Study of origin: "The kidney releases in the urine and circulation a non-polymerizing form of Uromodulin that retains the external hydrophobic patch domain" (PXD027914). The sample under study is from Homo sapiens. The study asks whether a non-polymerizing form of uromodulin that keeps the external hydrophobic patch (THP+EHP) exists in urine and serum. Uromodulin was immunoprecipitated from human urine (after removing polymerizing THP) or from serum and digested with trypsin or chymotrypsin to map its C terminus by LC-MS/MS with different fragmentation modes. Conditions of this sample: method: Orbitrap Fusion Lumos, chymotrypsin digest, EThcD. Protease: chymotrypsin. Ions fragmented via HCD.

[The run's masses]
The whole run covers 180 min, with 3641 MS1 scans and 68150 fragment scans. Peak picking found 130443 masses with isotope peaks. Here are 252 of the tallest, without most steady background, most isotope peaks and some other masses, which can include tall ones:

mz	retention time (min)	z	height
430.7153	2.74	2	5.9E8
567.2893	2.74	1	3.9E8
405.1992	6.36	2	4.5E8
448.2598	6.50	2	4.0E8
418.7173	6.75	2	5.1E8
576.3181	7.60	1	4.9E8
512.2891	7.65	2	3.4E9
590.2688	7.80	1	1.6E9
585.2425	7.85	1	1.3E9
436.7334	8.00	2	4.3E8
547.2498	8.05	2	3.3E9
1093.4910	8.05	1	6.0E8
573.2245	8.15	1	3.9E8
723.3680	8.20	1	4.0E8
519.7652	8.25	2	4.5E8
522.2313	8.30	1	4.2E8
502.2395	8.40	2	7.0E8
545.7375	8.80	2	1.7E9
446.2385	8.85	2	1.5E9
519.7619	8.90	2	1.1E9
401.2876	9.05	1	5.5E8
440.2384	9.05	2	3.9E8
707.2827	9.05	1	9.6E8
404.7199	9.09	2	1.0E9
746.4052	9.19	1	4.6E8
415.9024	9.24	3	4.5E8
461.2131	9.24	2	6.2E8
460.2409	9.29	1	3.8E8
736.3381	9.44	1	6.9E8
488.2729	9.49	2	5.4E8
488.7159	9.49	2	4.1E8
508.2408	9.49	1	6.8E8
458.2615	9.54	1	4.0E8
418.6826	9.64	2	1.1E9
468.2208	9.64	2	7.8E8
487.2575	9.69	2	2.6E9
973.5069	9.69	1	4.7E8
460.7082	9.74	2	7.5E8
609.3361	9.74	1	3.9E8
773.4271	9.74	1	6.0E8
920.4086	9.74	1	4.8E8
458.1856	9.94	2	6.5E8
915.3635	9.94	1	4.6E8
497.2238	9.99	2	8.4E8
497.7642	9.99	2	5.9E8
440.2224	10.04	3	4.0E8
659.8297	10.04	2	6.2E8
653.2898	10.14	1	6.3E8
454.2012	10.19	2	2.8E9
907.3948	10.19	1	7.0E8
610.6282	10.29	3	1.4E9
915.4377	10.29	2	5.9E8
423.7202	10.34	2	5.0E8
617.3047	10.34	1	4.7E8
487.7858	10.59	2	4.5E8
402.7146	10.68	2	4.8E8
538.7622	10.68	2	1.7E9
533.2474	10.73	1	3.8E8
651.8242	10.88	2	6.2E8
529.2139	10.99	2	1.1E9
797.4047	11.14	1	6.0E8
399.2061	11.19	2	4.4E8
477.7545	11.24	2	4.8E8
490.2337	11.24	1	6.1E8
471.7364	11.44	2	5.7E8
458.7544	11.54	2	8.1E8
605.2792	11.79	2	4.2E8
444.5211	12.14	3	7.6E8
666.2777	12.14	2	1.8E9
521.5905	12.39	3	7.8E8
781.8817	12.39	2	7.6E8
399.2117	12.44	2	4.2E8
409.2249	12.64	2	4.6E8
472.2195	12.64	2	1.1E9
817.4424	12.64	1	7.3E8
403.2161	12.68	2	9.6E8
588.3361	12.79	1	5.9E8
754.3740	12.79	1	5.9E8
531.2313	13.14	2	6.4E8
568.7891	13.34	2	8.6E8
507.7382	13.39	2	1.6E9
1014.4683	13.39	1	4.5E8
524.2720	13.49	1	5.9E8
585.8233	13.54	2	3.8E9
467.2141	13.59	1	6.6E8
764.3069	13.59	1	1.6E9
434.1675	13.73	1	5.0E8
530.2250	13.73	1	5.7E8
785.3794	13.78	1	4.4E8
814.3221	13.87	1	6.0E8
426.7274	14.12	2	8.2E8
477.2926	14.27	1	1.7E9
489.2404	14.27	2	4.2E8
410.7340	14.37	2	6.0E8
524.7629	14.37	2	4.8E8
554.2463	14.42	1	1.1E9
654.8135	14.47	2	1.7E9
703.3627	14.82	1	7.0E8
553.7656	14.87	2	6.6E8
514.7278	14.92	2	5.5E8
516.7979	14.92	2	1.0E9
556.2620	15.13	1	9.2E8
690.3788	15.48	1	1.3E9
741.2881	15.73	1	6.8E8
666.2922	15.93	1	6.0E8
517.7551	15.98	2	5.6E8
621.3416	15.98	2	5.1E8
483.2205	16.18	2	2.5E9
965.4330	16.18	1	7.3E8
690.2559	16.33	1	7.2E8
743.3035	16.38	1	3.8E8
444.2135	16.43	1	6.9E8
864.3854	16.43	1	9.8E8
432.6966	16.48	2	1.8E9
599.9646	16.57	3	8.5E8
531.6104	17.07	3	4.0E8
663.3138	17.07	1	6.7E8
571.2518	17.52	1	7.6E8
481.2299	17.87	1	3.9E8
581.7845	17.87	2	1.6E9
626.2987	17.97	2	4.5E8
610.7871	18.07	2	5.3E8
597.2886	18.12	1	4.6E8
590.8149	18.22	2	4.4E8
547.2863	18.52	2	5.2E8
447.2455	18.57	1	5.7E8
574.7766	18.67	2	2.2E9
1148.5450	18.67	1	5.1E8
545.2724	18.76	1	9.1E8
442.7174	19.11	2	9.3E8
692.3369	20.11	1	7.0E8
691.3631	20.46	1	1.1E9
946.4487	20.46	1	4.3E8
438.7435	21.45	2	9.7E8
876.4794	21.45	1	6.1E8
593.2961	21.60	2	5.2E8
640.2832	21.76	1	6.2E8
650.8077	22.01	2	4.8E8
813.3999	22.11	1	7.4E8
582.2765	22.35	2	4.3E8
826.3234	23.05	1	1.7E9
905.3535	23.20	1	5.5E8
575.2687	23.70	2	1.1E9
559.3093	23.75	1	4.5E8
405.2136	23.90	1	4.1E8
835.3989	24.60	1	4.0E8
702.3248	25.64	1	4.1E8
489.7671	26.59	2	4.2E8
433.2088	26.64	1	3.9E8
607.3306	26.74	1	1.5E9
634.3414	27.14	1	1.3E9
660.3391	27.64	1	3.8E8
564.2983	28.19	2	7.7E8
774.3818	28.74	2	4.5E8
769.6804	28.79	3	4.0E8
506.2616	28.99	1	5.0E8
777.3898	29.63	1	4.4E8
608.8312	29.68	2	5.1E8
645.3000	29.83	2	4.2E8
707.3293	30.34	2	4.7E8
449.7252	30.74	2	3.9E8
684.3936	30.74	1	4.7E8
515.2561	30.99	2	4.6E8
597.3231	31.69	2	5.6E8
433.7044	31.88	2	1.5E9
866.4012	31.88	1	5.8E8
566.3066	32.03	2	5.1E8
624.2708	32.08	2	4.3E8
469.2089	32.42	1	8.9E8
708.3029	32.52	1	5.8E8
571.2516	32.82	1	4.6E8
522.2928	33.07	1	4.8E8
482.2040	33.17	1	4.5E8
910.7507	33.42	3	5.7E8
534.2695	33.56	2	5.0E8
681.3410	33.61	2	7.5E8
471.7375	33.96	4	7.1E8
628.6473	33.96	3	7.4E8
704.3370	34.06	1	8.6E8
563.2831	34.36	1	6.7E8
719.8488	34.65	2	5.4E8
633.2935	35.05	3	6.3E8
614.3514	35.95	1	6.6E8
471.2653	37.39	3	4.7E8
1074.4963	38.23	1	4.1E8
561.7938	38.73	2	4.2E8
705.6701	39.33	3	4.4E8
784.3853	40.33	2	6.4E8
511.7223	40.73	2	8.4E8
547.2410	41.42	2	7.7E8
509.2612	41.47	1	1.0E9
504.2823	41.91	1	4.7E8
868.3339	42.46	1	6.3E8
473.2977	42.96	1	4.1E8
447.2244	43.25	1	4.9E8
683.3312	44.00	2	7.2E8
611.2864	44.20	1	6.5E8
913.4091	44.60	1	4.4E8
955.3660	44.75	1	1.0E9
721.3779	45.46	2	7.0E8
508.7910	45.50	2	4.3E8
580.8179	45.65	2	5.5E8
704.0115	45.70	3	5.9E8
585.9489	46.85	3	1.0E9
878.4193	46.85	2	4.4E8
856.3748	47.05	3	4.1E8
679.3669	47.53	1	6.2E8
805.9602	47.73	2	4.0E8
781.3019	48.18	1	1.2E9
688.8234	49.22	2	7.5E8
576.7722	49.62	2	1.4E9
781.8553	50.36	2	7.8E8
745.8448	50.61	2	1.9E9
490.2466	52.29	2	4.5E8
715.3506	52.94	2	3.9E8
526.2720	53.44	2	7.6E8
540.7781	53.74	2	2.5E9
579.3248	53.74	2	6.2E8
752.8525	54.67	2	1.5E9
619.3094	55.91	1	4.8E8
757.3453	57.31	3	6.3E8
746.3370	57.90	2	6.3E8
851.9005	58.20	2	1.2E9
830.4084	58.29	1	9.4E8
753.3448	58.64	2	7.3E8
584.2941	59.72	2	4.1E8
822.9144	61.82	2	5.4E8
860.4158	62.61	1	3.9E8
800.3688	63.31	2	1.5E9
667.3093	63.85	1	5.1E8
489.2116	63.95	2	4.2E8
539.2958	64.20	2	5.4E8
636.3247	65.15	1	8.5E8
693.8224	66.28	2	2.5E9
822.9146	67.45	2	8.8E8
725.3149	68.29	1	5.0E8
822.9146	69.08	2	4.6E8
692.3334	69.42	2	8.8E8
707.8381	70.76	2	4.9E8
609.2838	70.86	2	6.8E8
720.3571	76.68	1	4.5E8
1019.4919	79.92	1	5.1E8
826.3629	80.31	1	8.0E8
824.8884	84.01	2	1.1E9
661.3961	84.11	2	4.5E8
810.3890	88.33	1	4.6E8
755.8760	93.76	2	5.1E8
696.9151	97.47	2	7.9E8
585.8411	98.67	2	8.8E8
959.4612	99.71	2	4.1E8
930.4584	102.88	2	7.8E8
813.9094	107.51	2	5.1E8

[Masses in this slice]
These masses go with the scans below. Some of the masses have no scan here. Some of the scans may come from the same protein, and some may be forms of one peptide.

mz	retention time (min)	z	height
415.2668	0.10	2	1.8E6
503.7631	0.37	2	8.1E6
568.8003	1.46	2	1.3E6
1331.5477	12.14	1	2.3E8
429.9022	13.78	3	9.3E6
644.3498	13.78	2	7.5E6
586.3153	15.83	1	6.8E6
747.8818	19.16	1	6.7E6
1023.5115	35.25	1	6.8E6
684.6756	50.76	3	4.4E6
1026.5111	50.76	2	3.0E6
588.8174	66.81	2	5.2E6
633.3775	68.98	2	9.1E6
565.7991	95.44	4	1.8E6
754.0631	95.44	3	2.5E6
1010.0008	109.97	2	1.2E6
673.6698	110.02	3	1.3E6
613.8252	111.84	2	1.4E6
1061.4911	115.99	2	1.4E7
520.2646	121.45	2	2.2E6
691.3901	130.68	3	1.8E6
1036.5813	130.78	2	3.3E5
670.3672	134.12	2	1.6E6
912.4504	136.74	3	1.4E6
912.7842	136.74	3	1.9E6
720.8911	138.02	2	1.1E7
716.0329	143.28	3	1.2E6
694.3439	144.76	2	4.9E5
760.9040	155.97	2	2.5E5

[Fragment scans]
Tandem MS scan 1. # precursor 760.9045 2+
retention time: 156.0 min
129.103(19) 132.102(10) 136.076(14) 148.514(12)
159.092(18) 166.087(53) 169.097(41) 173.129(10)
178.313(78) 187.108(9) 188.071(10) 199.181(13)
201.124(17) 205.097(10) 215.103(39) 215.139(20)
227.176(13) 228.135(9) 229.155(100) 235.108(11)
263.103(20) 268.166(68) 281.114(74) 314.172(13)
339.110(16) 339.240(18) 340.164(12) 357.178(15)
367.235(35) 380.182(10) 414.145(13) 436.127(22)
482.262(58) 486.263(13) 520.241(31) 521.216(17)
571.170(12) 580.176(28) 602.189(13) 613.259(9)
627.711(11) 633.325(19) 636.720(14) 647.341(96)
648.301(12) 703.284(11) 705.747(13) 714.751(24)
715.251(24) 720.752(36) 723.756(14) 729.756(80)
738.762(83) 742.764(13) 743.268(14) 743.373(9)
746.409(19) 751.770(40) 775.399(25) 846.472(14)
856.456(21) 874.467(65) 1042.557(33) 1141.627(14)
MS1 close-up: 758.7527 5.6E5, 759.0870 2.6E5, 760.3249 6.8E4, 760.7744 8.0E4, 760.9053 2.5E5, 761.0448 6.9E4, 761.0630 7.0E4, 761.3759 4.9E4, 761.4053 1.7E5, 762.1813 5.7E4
Best hit: ILQDFTGVPAVVDF
How sure: firm
Close rivals: n/a
From: Cytoplasmic aconitate hydratase (ACO1, P21399)
Fragment matches:
166.087: y1
281.114: y2
380.182: y3
647.341: y6
746.409: y7
227.176: b2
775.399: b7
874.467: b8
1042.557: b10
1141.627: b11
263.103: y2-H2O
856.456: b8-H2O
199.181: a2
846.472: a8
268.166: internal VPA
314.172: internal VVD
357.178: internal LQD
367.235: internal VPAV
482.262: internal PAVVD

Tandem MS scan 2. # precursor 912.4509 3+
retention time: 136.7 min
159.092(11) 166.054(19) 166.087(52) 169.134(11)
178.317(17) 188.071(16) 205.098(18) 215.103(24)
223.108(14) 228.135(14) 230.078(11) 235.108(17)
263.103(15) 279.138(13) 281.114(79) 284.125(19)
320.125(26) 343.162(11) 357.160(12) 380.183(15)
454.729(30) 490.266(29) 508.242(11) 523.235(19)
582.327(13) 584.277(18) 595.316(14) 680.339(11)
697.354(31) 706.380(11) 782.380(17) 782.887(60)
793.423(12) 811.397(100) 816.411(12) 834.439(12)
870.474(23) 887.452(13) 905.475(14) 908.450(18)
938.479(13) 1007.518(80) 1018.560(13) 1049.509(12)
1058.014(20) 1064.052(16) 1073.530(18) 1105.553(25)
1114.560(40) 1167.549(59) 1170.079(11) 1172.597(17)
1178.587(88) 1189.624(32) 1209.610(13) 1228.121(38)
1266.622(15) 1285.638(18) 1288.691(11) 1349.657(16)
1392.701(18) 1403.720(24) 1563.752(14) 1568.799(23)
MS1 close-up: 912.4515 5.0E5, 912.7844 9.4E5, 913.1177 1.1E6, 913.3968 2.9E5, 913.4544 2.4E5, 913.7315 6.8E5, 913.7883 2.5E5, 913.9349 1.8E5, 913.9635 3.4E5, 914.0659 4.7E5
Best hit: GGDPEKINPVC[Carbamidomethyl]PADLVIDHSIQVDF
How sure: firm
Close rivals: n/a
From: Cytoplasmic aconitate hydratase (ACO1, P21399)
Fragment matches:
166.087: y1
281.114: y2
380.183: y3
508.242: y4
1073.530: y9
1172.597: y10
1568.799: y14
230.078: b3
697.354: b7
811.397: b8
908.450: b9
454.729: b9^2+
1007.518: b10
1167.549: b11
1563.752: b15
782.380: b15^2+
1058.014: b20^2+
1114.560: b21^2+
1178.587: b22^2+
1228.121: b23^2+
1285.638: b24^2+
263.103: y2-H2O
284.125: b6-NH3^2+
1049.509: b20-NH3^2+
1105.553: b21-H2O^2+
1170.079: b22-NH3^2+
215.103: internal VD
228.135: internal IN
343.162: internal QVD
357.160: internal PVC[Carbamidomethyl]
582.327: internal PEKIN

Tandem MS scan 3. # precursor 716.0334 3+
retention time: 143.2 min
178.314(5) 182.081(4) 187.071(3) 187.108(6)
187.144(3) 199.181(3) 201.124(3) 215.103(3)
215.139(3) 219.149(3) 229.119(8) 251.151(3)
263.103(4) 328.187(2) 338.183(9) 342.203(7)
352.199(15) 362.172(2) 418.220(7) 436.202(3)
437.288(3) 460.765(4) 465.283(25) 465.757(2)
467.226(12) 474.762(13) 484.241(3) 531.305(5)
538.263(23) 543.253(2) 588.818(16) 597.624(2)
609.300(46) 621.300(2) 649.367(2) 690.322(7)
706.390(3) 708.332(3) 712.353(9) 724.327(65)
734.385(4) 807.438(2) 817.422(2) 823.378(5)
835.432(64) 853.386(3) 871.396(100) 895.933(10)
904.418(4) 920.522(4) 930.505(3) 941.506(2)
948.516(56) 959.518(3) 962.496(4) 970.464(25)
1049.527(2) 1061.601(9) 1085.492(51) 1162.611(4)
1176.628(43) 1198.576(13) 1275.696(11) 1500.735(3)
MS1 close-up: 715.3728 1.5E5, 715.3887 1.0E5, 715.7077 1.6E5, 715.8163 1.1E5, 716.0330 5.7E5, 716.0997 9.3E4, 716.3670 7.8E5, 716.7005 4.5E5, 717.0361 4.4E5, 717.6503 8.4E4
Best hit: TIHLPSGEILDVFDAAERY
How sure: firm
Close rivals: n/a
From: Cytoplasmic aconitate hydratase (ACO1, P21399)
Fragment matches:
182.081: y1
338.183: y2
467.226: y3
538.263: y4
609.300: y5
724.327: y6
871.396: y7
436.202: y7^2+
970.464: y8
1085.492: y9
543.253: y9^2+
1198.576: y10
215.139: b2
352.199: b3
465.283: b4
649.367: b6
706.390: b7
835.432: b8
418.220: b8^2+
948.516: b9
474.762: b9^2+
1061.601: b10
531.305: b10^2+
1176.628: b11
588.818: b11^2+
1275.696: b12
853.386: y7-H2O
817.422: b8-H2O
930.505: b9-H2O
465.757: b9-H2O^2+
187.144: a2
437.288: a4
807.438: a8
920.522: a9
187.071: internal GE
187.108: internal DV-CO
201.124: internal LD-CO
215.103: internal DV
229.119: internal LD
251.151: internal IH
263.103: internal FD
328.187: internal LDV
342.203: internal ILD
362.172: internal DVF
484.241: internal PSGEI

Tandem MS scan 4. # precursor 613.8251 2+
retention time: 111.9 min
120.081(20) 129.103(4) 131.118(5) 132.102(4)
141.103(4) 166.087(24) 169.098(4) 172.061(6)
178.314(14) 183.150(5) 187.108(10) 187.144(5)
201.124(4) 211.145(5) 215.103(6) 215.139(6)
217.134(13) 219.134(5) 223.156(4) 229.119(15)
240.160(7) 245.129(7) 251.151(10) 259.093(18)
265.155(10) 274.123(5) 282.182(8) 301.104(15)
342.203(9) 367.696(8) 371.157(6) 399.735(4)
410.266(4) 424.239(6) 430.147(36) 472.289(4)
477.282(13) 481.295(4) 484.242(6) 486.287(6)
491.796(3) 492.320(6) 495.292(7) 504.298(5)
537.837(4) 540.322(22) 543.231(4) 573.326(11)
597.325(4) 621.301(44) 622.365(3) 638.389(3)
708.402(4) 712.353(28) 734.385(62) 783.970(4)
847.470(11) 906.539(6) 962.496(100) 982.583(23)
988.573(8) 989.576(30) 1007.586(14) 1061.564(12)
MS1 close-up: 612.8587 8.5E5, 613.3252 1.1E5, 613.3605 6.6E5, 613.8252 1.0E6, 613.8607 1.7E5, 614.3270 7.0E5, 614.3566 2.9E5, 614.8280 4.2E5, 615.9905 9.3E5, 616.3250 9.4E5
Best hit: HLPSGEILDVF
How sure: firm
Close rivals: n/a
From: Cytoplasmic aconitate hydratase (ACO1, P21399)
Fragment matches:
166.087: y1
265.155: y2
251.151: b2
621.301: b6
734.385: b7
367.696: b7^2+
847.470: b8
424.239: b8^2+
962.496: b9
1061.564: b10
223.156: a2
183.150: internal LP-CO
187.108: internal DV-CO
201.124: internal LD-CO
211.145: internal LP
215.103: internal DV
229.119: internal LD
342.203: internal ILD
371.157: internal PSGE
484.242: internal PSGEI
597.325: internal PSGEIL
120.081: Imm-F

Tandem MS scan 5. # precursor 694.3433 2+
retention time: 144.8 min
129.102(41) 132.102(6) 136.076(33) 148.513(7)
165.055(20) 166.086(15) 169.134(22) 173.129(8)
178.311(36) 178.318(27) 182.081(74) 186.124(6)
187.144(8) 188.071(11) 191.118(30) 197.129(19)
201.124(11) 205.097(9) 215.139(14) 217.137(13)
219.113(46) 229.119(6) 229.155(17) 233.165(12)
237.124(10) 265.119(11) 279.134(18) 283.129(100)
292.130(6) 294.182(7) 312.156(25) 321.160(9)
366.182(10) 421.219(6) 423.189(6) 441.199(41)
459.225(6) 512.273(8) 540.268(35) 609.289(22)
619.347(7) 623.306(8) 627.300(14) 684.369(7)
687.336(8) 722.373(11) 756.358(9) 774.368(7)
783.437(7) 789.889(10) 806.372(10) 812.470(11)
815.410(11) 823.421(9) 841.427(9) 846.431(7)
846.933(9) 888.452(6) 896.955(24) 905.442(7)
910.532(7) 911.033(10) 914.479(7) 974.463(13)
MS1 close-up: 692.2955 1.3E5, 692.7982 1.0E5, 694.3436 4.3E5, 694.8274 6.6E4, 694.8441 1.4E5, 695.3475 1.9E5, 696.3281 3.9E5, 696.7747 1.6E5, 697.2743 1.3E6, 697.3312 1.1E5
Best hit: AFFPVDEVSITY
How sure: firm
Close rivals: n/a
From: Cytoplasmic aconitate hydratase (ACO1, P21399)
Fragment matches:
182.081: y1
283.129: y2
219.113: b2
366.182: b3
806.372: b7
905.442: b8
265.119: y2-H2O
974.463: b9-H2O
191.118: a2
312.156: internal PVD
441.199: internal PVDE
459.225: internal FPVD
540.268: internal PVDEV
627.300: internal PVDEVS
136.076: Imm-Y

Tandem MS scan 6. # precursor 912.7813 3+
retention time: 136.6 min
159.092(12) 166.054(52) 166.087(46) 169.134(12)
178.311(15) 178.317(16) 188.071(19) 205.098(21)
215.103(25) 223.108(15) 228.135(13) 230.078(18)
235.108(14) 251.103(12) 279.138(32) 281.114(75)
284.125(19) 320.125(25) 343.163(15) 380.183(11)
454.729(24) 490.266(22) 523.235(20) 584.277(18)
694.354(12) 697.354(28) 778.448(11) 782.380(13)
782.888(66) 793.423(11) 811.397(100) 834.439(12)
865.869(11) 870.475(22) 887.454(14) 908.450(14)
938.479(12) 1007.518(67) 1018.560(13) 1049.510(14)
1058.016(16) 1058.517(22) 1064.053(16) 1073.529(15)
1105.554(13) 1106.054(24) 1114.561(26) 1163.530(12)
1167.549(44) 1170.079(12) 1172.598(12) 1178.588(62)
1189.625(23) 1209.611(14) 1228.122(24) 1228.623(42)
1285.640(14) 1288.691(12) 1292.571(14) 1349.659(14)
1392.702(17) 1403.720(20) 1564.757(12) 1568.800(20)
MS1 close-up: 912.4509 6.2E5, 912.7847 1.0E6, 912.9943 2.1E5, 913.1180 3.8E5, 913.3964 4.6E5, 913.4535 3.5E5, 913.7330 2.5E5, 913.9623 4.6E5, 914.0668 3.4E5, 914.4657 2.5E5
Best hit: GGDPEKINPVC[Carbamidomethyl]PADLVIDHSIQVDF via the M+1 peak
How sure: firm
Close rivals: n/a
From: Cytoplasmic aconitate hydratase (ACO1, P21399)
Fragment matches:
166.087: y1
281.114: y2
380.183: y3
1073.529: y9
1172.598: y10
1568.800: y14
230.078: b3
697.354: b7
811.397: b8
908.450: b9
454.729: b9^2+
1007.518: b10
1167.549: b11
782.380: b15^2+
1058.016: b20^2+
1114.561: b21^2+
1178.588: b22^2+
1228.122: b23^2+
1285.640: b24^2+
284.125: b6-NH3^2+
1049.510: b20-NH3^2+
1105.554: b21-H2O^2+
1106.054: b21-NH3^2+
1170.079: b22-NH3^2+
215.103: internal VD
228.135: internal IN
343.163: internal QVD
782.888: b15^2+ iso1
1058.517: b20^2+ iso1
1228.623: b23^2+ iso1

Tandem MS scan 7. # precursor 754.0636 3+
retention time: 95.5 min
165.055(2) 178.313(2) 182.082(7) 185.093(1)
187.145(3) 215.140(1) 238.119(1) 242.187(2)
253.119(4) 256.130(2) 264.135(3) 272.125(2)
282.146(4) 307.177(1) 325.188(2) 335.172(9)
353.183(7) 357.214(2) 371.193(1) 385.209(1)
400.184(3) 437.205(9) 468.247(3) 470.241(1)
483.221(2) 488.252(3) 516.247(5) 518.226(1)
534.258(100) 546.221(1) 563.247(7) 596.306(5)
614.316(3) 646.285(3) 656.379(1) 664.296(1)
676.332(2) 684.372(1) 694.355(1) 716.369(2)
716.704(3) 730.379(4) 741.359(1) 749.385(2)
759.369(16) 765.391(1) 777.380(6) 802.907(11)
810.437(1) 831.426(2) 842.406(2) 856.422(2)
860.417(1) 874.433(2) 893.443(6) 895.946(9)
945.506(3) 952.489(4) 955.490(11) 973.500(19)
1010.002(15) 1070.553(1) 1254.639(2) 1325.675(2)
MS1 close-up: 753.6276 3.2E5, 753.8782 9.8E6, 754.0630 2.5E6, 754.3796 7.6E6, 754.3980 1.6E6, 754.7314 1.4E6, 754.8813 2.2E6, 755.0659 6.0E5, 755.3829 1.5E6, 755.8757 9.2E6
Best hit: LKDIWPTRDEIQAVERQY
How sure: firm
Close rivals: n/a
From: Cytoplasmic aconitate hydratase (ACO1, P21399)
Fragment matches:
182.082: y1
694.355: y5
765.391: y6
893.443: y7
802.907: y13^2+
895.946: y14^2+
952.489: y15^2+
1010.002: y16^2+
716.369: y17^3+
242.187: b2
357.214: b3
656.379: b5
684.372: b11^2+
716.704: y17^3+ iso1

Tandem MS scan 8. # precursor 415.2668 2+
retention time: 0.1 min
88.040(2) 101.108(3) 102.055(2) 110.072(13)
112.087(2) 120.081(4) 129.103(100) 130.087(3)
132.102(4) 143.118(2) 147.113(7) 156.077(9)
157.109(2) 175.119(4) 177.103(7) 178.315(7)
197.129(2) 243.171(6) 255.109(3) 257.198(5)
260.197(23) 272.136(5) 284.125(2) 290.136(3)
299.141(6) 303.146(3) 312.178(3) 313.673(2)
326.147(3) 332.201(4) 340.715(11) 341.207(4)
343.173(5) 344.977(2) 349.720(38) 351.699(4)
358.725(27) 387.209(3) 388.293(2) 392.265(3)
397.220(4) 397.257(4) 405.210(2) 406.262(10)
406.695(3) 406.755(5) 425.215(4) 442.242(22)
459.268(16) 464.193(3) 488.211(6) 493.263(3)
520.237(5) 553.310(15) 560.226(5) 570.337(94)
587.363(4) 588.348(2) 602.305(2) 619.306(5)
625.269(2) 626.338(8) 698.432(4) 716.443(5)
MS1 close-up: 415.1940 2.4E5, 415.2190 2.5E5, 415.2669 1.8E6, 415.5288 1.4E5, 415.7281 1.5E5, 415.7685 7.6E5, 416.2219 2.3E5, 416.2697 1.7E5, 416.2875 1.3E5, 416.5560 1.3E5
Best hit: RDAVKKL
How sure: firm
Close rivals: n/a
From: Cytoplasmic aconitate hydratase (ACO1, P21399)
Fragment matches:
132.102: y1
260.197: y2
388.293: y3
272.136: b2
343.173: b3
442.242: b4
570.337: b5
698.432: b6
349.720: b6^2+
243.171: y2-NH3
255.109: b2-NH3
326.147: b3-NH3
425.215: b4-NH3
553.310: b5-NH3
340.715: b6-H2O^2+
341.207: b6-NH3^2+
406.262: parent-H2O^2+
406.755: parent-NH3^2+
257.198: internal KK
88.040: Imm-D
101.108: Imm-K
112.087: Imm-R-NH3

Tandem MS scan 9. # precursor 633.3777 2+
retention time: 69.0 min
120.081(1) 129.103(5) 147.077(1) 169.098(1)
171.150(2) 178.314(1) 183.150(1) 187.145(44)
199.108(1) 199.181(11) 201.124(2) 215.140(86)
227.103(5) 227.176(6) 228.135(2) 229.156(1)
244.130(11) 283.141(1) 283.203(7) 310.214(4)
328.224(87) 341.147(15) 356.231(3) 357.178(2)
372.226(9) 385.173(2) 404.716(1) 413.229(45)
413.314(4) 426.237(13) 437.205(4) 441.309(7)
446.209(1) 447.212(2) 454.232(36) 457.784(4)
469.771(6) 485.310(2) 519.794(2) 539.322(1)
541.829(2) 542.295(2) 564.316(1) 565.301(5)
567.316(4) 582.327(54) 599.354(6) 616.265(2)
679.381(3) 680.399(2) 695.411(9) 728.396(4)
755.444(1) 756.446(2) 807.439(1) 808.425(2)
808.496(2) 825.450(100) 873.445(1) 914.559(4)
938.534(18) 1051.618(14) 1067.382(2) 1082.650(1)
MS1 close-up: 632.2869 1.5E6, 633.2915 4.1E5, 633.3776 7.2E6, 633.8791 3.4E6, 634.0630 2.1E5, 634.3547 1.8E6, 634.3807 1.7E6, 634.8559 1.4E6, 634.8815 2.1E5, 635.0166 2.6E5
Best hit: TIIIPENLKPQ
How sure: firm
Close rivals: n/a
From: Cytoplasmic aconitate hydratase (ACO1, P21399)
Fragment matches:
147.077: y1
244.130: y2
372.226: y3
485.310: y4
599.354: y5
728.396: y6
825.450: y7
413.229: y7^2+
938.534: y8
469.771: y8^2+
1051.618: y9
215.140: b2
328.224: b3
441.309: b4
227.103: y2-NH3
582.327: y5-NH3
807.439: y7-H2O
808.425: y7-NH3
404.716: y7-NH3^2+
310.214: b3-H2O
187.145: a2
413.314: a4
199.181: internal II-CO
227.176: internal II
228.135: internal NL
341.147: internal PEN
356.231: internal NLK
357.178: internal ENL
454.232: internal IPEN
679.381: internal PENLKP

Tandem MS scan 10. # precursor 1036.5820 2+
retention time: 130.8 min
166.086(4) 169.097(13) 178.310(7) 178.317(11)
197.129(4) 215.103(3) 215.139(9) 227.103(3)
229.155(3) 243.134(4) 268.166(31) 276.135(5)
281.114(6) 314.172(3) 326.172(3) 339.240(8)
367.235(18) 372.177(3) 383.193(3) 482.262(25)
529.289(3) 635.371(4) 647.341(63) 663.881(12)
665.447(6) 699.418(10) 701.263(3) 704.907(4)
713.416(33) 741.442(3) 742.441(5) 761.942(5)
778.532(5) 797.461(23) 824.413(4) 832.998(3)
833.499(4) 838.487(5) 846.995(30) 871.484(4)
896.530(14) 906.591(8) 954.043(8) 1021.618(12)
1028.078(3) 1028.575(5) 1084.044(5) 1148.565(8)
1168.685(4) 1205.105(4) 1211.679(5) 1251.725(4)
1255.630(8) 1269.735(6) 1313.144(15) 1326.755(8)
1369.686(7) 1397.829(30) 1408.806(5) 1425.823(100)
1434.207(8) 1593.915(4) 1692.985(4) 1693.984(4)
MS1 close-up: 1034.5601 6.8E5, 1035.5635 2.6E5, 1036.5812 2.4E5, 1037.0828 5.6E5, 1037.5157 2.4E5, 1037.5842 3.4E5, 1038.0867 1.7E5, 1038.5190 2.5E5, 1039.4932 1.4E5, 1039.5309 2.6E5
Against scan 1, this peptide measures about 551.36 Da heavier. The peaks in common include that scan's y1, y2 and y6. Moved by the same mass: scan 1's b2 to 778.532 (b7 here), b7 to 1326.755 (b12 here), b8 to 1425.823 (b13 here), b10 to 1593.915 (b15 here), b11 to 1692.985 (b16 here).
Best hit: KPARVILQDFTGVPAVVDF
How sure: firm
Close rivals: n/a
From: Cytoplasmic aconitate hydratase (ACO1, P21399)
Fragment matches:
166.086: y1
281.114: y2
647.341: y6
665.447: b6
778.532: b7
906.591: b8
1021.618: b9
1168.685: b10
1269.735: b11
635.371: b11^2+
1326.755: b12
663.881: b12^2+
1425.823: b13
713.416: b13^2+
761.942: b14^2+
1593.915: b15
797.461: b15^2+
1692.985: b16
846.995: b16^2+
896.530: b17^2+
954.043: b18^2+
1148.565: y11-H2O
1251.725: b11-H2O
1408.806: b13-NH3
704.907: b13-NH3^2+
838.487: b16-NH3^2+
1397.829: a13
1028.078: parent-NH3^2+
169.097: internal PA
197.129: internal VP
215.103: internal VD
268.166: internal VPA
314.172: internal VVD
367.235: internal VPAV
482.262: internal PAVVD
1028.575: parent-NH3^2+ iso1
1693.984: b16 iso1

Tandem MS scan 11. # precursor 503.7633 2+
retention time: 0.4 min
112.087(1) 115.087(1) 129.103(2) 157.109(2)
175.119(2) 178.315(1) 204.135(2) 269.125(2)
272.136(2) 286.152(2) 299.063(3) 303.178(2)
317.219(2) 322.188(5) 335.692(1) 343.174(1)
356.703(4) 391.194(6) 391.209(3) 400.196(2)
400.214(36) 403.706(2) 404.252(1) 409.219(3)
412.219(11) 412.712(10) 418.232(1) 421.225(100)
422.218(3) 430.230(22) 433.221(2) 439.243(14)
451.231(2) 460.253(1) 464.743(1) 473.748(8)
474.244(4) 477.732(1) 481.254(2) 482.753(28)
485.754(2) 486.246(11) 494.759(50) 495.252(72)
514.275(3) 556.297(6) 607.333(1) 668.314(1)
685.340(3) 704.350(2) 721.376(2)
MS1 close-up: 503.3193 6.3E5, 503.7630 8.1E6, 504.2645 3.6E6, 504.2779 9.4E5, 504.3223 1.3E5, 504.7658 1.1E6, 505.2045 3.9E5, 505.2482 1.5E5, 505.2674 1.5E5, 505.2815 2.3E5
Best hit: ERNRERF
How sure: good
Close rivals: n/a
From: Cytoplasmic aconitate hydratase (ACO1, P21399)
Fragment matches:
322.188: y2
451.231: y3
607.333: y4
721.376: y5
439.243: y6^2+
286.152: b2
400.196: b3
556.297: b4
685.340: b5
343.174: b5^2+
421.225: b6^2+
433.221: y3-H2O
704.350: y5-NH3
269.125: b2-NH3
668.314: b5-NH3
412.219: b6-H2O^2+
412.712: b6-NH3^2+
494.759: parent-H2O^2+
495.252: parent-NH3^2+
112.087: Imm-R-NH3

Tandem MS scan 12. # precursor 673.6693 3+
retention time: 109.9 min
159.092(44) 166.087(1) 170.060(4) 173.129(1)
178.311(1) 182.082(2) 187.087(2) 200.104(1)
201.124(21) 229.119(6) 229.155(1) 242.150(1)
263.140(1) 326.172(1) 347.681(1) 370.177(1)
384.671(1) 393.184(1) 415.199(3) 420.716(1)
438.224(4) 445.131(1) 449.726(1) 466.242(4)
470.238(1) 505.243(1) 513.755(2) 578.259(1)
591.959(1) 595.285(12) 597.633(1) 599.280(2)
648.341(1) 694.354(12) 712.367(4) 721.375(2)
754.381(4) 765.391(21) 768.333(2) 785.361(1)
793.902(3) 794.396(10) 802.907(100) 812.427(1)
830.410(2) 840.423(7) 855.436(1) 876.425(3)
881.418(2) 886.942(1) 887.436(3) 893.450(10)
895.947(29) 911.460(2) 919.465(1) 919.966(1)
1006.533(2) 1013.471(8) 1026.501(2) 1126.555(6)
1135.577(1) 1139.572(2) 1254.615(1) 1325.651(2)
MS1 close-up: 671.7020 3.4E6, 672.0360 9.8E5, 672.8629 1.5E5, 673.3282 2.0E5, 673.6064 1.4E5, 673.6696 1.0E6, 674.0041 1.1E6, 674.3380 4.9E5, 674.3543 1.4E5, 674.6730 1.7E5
Against scan 7, the neutral mass is about 241.18 Da lighter. Recurring here: that scan's y1, y5, y6, y7, y13^2+ and y14^2+. Shifted by that mass: scan 7's b5 to 415.199 (b3 here).
Best hit: DIWPTRDEIQAVERQY
How sure: firm
Close rivals: n/a
From: Cytoplasmic aconitate hydratase (ACO1, P21399)
Fragment matches:
182.082: y1
466.242: y3
595.285: y4
694.354: y5
347.681: y5^2+
765.391: y6
893.450: y7
1006.533: y8
1135.577: y9
754.381: y12^2+
802.907: y13^2+
895.947: y14^2+
597.633: y14^3+
229.119: b2
415.199: b3
1013.471: b8
1126.555: b9
1254.615: b10
1325.651: b11
855.436: b14^2+
919.465: b15^2+
578.259: y4-NH3
876.425: y7-NH3
438.224: y7-H2O^2+
793.902: y13-H2O^2+
794.396: y13-NH3^2+
886.942: y14-H2O^2+
887.436: y14-NH3^2+
201.124: a2
200.104: internal QA
242.150: internal IQ
470.238: internal PTRD
599.280: internal PTRDE
712.367: internal PTRDEI
159.092: Imm-W
919.966: b15^2+ iso1

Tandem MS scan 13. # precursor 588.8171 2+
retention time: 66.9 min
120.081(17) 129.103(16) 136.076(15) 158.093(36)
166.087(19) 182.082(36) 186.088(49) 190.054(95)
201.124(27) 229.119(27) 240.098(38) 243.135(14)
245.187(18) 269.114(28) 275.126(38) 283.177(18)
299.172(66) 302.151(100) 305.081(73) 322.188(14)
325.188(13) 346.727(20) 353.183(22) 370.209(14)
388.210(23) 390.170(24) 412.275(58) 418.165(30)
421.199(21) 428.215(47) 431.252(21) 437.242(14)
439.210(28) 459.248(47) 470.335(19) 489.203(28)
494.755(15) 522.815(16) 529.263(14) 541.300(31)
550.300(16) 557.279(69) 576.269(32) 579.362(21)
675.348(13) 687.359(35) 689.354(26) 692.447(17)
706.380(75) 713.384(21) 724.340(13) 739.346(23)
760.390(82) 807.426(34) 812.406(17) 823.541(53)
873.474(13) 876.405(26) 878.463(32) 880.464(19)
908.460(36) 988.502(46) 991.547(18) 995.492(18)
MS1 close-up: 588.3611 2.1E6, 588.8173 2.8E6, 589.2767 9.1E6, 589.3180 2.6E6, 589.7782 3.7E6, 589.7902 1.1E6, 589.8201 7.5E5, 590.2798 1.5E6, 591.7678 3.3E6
Best hit: NALATPSDKLF
How sure: firm
Close rivals: n/a
From: Cytoplasmic aconitate hydratase (ACO1, P21399)
Fragment matches:
166.087: y1
706.380: y6
807.426: y7
878.463: y8
991.547: y9
186.088: b2
299.172: b3
370.209: b4
689.354: y6-NH3
353.183: b4-NH3
550.300: b6-H2O
158.093: a2
428.215: internal PSDK
541.300: internal PSDKL
120.081: Imm-F

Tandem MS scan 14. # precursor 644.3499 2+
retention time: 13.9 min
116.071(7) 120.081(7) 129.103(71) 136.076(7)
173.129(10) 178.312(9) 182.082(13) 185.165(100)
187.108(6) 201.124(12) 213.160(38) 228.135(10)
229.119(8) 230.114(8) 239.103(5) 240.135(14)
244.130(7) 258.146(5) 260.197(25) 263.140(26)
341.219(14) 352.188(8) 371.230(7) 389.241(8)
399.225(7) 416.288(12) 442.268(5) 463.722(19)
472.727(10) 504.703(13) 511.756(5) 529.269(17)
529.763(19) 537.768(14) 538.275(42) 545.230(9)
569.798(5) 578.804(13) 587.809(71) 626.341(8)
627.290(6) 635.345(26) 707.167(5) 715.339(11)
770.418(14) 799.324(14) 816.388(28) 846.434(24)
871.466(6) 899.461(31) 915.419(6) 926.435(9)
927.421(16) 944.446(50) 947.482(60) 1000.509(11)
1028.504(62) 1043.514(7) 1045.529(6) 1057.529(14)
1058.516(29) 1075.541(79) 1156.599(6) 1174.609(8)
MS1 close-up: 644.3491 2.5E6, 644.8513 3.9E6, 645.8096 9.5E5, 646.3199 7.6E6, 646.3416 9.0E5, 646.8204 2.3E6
Best hit: LVQTGRDEEKL
How sure: firm
Close rivals: n/a
From: Cytoplasmic aconitate hydratase (ACO1, P21399)
Fragment matches:
260.197: y2
389.241: y3
846.434: y7
947.482: y8
1075.541: y9
538.275: y9^2+
1174.609: y10
587.809: y10^2+
213.160: b2
341.219: b3
442.268: b4
770.418: b7
899.461: b8
1028.504: b9
1156.599: b10
578.804: b10^2+
371.230: y3-H2O
1057.529: y9-H2O
1058.516: y9-NH3
529.269: y9-H2O^2+
529.763: y9-NH3^2+
569.798: b10-H2O^2+
185.165: a2
871.466: a8
1000.509: a9
635.345: parent-H2O^2+
228.135: internal VQ
230.114: internal QT
240.135: internal EK-H2O
258.146: internal EK

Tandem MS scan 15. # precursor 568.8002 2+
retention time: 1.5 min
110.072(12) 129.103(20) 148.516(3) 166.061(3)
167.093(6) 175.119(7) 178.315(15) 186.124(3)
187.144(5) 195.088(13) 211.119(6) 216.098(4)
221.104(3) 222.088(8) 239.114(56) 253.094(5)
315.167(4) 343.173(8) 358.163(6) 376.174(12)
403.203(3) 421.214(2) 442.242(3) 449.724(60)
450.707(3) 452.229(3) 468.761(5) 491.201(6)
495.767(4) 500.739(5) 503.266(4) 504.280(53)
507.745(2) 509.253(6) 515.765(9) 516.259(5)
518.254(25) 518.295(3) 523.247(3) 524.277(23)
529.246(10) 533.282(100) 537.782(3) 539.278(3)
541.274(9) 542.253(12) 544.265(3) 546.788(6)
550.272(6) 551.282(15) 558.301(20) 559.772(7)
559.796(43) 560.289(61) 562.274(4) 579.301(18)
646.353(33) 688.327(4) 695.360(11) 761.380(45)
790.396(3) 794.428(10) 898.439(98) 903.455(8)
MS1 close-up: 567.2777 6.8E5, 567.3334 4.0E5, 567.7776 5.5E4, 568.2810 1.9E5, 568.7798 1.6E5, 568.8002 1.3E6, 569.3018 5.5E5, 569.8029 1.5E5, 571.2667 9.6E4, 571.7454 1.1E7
Best hit: EGRVHPNTRA
How sure: firm
Close rivals: n/a
From: Cytoplasmic aconitate hydratase (ACO1, P21399)
Fragment matches:
558.301: y5
695.360: y6
794.428: y7
504.280: y9^2+
343.173: b3
442.242: b4
579.301: b5
790.396: b7
524.277: b9^2+
541.274: y5-NH3
495.767: y9-NH3^2+
562.274: b5-NH3
515.765: b9-NH3^2+
559.796: parent-H2O^2+
560.289: parent-NH3^2+
110.072: Imm-H

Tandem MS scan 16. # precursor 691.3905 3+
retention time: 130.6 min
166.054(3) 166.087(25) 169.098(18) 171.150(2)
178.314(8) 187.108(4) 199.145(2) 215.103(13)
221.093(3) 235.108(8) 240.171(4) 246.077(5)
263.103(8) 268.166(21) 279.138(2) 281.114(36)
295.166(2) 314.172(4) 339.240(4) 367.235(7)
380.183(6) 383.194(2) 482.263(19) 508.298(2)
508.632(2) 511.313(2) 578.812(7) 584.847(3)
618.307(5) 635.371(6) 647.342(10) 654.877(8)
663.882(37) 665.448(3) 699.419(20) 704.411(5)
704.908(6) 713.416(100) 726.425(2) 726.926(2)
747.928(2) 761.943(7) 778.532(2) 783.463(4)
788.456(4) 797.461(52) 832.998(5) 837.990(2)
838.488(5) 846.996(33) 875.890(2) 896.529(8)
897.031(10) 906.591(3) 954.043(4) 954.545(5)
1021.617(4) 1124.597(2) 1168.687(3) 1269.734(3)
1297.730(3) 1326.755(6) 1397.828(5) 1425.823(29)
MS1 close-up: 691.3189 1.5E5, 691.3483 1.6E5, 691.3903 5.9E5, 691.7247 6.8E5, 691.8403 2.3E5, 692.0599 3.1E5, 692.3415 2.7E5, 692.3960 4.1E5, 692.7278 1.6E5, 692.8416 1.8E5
Same neutral mass as scan 10, at another charge and at about the same time. The peaks in common include that scan's b14^2+, b15^2+, b16^2+, b17^2+, b18^2+, y1, y2 and y6.
Best hit: KPARVILQDFTGVPAVVDF
How sure: firm
Close rivals: n/a
From: Cytoplasmic aconitate hydratase (ACO1, P21399)
Fragment matches:
166.087: y1
281.114: y2
380.183: y3
647.342: y6
665.448: b6
778.532: b7
906.591: b8
1021.617: b9
511.313: b9^2+
1168.687: b10
584.847: b10^2+
1269.734: b11
635.371: b11^2+
1326.755: b12
663.882: b12^2+
1425.823: b13
713.416: b13^2+
761.943: b14^2+
797.461: b15^2+
846.996: b16^2+
896.529: b17^2+
954.043: b18^2+
263.103: y2-H2O
654.877: b12-H2O^2+
704.411: b13-H2O^2+
704.908: b13-NH3^2+
788.456: b15-H2O^2+
837.990: b16-H2O^2+
838.488: b16-NH3^2+
1397.828: a13
169.098: internal PA
171.150: internal VV-CO
187.108: internal VD-CO
199.145: internal VV
215.103: internal VD
268.166: internal VPA
314.172: internal VVD
367.235: internal VPAV
482.263: internal PAVVD
897.031: b17^2+ iso1
954.545: b18^2+ iso1

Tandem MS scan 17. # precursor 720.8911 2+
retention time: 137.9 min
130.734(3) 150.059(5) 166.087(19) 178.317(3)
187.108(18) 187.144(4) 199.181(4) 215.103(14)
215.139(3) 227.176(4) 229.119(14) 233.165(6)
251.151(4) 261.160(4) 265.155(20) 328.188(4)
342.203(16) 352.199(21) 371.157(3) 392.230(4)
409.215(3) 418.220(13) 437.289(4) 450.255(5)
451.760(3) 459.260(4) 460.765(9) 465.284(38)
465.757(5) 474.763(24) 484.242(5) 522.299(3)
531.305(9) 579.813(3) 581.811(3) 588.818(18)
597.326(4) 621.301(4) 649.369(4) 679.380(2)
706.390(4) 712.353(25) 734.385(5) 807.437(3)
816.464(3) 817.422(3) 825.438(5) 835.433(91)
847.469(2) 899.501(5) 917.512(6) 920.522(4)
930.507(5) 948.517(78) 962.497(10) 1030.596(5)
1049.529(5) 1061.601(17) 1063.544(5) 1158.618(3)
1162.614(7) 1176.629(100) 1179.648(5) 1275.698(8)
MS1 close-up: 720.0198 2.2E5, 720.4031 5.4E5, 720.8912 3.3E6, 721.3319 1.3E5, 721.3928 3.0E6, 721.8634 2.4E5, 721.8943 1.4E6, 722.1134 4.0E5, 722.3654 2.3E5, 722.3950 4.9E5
Against scan 4, the neutral mass is about 214.13 Da heavier. Recurring here: that scan's y1 and y2. Moved by the same mass, divided by the ion's charge: that scan's b2 to 465.284 (b4 here), b6 to 835.433 (b8 here), b7 to 948.517 (b9 here), b7^2+ to 474.763 (b9^2+ here), b8 to 1061.601 (b10 here).
Best hit: TIHLPSGEILDVF
How sure: firm
Close rivals: n/a
From: Cytoplasmic aconitate hydratase (ACO1, P21399)
Fragment matches:
166.087: y1
265.155: y2
215.139: b2
352.199: b3
465.284: b4
649.369: b6
706.390: b7
835.433: b8
418.220: b8^2+
948.517: b9
474.763: b9^2+
1061.601: b10
531.305: b10^2+
1176.629: b11
588.818: b11^2+
1275.698: b12
817.422: b8-H2O
409.215: b8-H2O^2+
930.507: b9-H2O
465.757: b9-H2O^2+
522.299: b10-H2O^2+
1158.618: b11-H2O
579.813: b11-H2O^2+
187.144: a2
437.289: a4
807.437: a8
920.522: a9
187.108: internal DV-CO
199.181: internal IL-CO
215.103: internal DV
227.176: internal IL
229.119: internal LD
251.151: internal IH
328.188: internal LDV
342.203: internal ILD
371.157: internal PSGE
484.242: internal PSGEI
597.326: internal PSGEIL

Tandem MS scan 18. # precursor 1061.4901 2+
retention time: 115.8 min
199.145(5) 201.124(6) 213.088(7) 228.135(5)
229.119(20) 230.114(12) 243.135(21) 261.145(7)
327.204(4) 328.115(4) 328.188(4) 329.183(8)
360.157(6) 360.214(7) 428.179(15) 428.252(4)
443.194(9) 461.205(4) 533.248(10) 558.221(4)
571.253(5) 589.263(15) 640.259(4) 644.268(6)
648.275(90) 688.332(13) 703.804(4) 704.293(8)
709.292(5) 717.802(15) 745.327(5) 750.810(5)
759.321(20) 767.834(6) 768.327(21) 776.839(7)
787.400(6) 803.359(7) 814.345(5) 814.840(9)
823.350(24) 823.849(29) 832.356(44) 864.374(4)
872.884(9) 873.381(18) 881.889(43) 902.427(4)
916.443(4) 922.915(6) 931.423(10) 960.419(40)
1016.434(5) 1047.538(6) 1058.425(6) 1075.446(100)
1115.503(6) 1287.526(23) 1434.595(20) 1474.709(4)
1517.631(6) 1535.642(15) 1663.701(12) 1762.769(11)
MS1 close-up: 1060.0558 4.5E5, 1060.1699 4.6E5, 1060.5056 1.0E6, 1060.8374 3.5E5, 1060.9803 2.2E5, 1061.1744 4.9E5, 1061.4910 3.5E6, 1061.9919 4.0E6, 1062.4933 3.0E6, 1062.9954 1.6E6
Best hit: RDFNDPSQDPDFTQVVEL
How sure: firm
Close rivals: n/a
From: Cytoplasmic aconitate hydratase (ACO1, P21399)
Fragment matches:
261.145: y2
360.214: y3
1047.538: y9
1474.709: y13
533.248: b4
648.275: b5
745.327: b6
832.356: b7
960.419: b8
1075.446: b9
1287.526: b11
644.268: b11^2+
1434.595: b12
717.802: b12^2+
1535.642: b13
768.327: b13^2+
1663.701: b14
1762.769: b15
881.889: b15^2+
931.423: b16^2+
243.135: y2-H2O
814.345: b7-H2O
1058.425: b9-NH3
709.292: b12-NH3^2+
1517.631: b13-H2O
759.321: b13-H2O^2+
823.350: b14-H2O^2+
823.849: b14-NH3^2+
872.884: b15-H2O^2+
873.381: b15-NH3^2+
922.915: b16-NH3^2+
199.145: internal VV
201.124: internal VE-CO
213.088: internal DP
228.135: internal QV
229.119: internal VE
230.114: internal TQ
327.204: internal QVV
328.115: internal DPD
328.188: internal VVE
329.183: internal TQV
360.157: internal PDF
428.179: internal DPSQ
428.252: internal TQVV
461.205: internal PDFT
589.263: internal PDFTQ
640.259: internal PSQDPD
688.332: internal PDFTQV

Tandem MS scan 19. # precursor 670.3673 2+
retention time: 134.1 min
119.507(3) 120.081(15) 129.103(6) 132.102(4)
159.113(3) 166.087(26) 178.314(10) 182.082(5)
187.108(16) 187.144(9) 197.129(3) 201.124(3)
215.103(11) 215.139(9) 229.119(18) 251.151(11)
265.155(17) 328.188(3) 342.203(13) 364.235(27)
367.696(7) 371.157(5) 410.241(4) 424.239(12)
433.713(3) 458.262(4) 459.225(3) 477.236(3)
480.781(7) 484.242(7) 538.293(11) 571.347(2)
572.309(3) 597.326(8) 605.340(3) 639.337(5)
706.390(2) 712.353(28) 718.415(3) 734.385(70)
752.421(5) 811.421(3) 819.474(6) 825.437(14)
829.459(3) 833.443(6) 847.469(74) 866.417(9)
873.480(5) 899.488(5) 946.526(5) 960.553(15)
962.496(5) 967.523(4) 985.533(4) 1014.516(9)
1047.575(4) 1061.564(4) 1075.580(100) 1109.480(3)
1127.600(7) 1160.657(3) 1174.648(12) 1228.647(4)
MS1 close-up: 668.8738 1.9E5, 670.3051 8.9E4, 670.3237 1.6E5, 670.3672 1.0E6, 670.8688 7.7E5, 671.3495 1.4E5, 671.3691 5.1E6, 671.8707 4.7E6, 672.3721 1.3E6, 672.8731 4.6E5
Relative to scan 17, this peptide measures about 101.05 Da lighter. Recurring here: scan 17's y1 and y2. Moved by the same mass, divided by the ion's charge: scan 17's b3 to 251.151 (b2 here), b4 to 364.235 (b3 here), b7 to 605.340 (b6 here), b8 to 734.385 (b7 here), b8^2+ to 367.696 (b7^2+ here).
Best hit: IHLPSGEILDVF
How sure: firm
Close rivals: n/a
From: Cytoplasmic aconitate hydratase (ACO1, P21399)
Fragment matches:
166.087: y1
265.155: y2
251.151: b2
364.235: b3
605.340: b6
734.385: b7
367.696: b7^2+
847.469: b8
424.239: b8^2+
960.553: b9
480.781: b9^2+
1075.580: b10
538.293: b10^2+
1174.648: b11
829.459: b8-H2O
706.390: a7
819.474: a8
187.108: internal DV-CO
201.124: internal LD-CO
215.103: internal DV
229.119: internal LD
328.188: internal LDV
342.203: internal ILD
371.157: internal PSGE
484.242: internal PSGEI
597.326: internal PSGEIL
120.081: Imm-F

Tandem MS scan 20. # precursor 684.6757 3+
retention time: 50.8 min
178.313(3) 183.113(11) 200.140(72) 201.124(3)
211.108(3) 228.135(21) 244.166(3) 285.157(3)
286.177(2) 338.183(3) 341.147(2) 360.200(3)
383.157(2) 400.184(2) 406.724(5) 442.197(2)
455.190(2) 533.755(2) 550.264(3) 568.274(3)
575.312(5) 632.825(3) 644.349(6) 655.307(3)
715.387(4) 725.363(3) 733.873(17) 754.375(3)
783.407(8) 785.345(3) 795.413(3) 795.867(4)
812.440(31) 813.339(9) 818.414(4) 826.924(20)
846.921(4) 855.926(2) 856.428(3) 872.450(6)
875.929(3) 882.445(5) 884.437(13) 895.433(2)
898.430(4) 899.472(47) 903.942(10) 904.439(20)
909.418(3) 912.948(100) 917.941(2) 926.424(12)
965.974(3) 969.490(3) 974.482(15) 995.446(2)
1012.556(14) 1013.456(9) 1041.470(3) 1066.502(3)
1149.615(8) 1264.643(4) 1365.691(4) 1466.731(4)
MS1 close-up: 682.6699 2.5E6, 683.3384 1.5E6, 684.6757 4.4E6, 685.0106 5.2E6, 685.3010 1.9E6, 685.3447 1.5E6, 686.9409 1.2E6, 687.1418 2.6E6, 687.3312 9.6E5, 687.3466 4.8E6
Best hit: NLGDSVTTDHISPAGNIARN
How sure: firm
Close rivals: n/a
From: Cytoplasmic aconitate hydratase (ACO1, P21399)
Fragment matches:
360.200: y3
644.349: y6
715.387: y7
812.440: y8
406.724: y8^2+
899.472: y9
1012.556: y10
1149.615: y11
575.312: y11^2+
1264.643: y12
632.825: y12^2+
1365.691: y13
1466.731: y14
733.873: y14^2+
783.407: y15^2+
826.924: y16^2+
884.437: y17^2+
912.948: y18^2+
969.490: y19^2+
228.135: b2
285.157: b3
400.184: b4
846.921: b17^2+
795.413: y8-NH3
725.363: y14-NH3^2+
818.414: y16-NH3^2+
875.929: y17-NH3^2+
903.942: y18-H2O^2+
904.439: y18-NH3^2+
211.108: b2-NH3
383.157: b4-NH3
568.274: b6-H2O
200.140: a2
183.113: internal VT-H2O
201.124: internal VT
338.183: internal HIS
455.190: internal TTDH

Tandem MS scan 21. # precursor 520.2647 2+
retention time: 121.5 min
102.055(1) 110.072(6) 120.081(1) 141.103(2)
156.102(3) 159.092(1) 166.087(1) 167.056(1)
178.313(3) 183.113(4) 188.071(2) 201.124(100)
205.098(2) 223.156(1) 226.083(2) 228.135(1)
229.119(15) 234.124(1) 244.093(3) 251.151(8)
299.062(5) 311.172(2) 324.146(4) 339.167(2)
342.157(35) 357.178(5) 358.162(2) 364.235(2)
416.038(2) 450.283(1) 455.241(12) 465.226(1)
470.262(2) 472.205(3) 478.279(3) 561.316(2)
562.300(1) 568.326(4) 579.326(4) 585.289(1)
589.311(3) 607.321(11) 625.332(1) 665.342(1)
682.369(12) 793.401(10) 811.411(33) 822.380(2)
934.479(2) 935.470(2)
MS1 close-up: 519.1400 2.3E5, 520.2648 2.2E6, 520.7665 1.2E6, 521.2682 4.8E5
Best hit: DIENILHW
How sure: firm
Close rivals: n/a
From: Cytoplasmic aconitate hydratase (ACO1, P21399)
Fragment matches:
205.098: y1
342.157: y2
455.241: y3
568.326: y4
682.369: y5
811.411: y6
229.119: b2
358.162: b3
472.205: b4
585.289: b5
324.146: y2-H2O
665.342: y5-NH3
793.401: y6-H2O
201.124: a2
223.156: internal LH-CO
226.083: internal EN-H2O
228.135: internal NI
244.093: internal EN
251.151: internal LH
339.167: internal IEN-H2O
357.178: internal IEN
364.235: internal ILH
470.262: internal IENI
478.279: internal NILH
102.055: Imm-E
110.072: Imm-H
159.092: Imm-W

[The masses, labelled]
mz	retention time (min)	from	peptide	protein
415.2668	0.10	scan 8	RDAVKKL	ACO1
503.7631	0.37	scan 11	ERNRERF	ACO1
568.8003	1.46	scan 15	EGRVHPNTRA	ACO1
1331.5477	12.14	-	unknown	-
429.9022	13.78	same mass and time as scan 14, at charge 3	LVQTGRDEEKL	ACO1
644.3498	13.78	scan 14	LVQTGRDEEKL	ACO1
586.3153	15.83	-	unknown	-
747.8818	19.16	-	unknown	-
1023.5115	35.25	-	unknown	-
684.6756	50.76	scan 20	NLGDSVTTDHISPAGNIARN	ACO1
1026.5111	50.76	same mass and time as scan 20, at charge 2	NLGDSVTTDHISPAGNIARN	ACO1
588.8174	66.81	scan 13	NALATPSDKLF	ACO1
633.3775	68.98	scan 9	TIIIPENLKPQ	ACO1
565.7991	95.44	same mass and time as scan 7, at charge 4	LKDIWPTRDEIQAVERQY	ACO1
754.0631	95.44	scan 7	LKDIWPTRDEIQAVERQY	ACO1
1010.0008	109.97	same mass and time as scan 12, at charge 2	DIWPTRDEIQAVERQY	ACO1
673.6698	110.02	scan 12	DIWPTRDEIQAVERQY	ACO1
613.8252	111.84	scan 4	HLPSGEILDVF	ACO1
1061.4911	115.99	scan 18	RDFNDPSQDPDFTQVVEL	ACO1
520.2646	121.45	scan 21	DIENILHW	ACO1
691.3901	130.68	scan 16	KPARVILQDFTGVPAVVDF	ACO1
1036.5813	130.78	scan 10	KPARVILQDFTGVPAVVDF	ACO1
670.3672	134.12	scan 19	IHLPSGEILDVF	ACO1
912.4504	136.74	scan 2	GGDPEKINPVC[Carbamidomethyl]PADLVIDHSIQVDF	ACO1
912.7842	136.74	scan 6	GGDPEKINPVC[Carbamidomethyl]PADLVIDHSIQVDF via the M+1 peak	ACO1
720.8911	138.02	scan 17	TIHLPSGEILDVF	ACO1
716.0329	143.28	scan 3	TIHLPSGEILDVFDAAERY	ACO1
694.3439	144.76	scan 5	AFFPVDEVSITY	ACO1
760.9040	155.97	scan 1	ILQDFTGVPAVVDF	ACO1

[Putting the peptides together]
- Scans 1, 2, 3, 4, 5, 6, 7, 8, 9, 10, 11, 12, 13, 14, 15, 16, 17, 18, 19, 20 and 21: 19 peptides of Cytoplasmic aconitate hydratase (ACO1, P21399). These scans cover residues 59-66, 79-97, 101-132, 148-154, 308-330, 344-361, 539-548, 586-603, 624-634, 670-689, 741-759 and 836-846 of its 889 residues.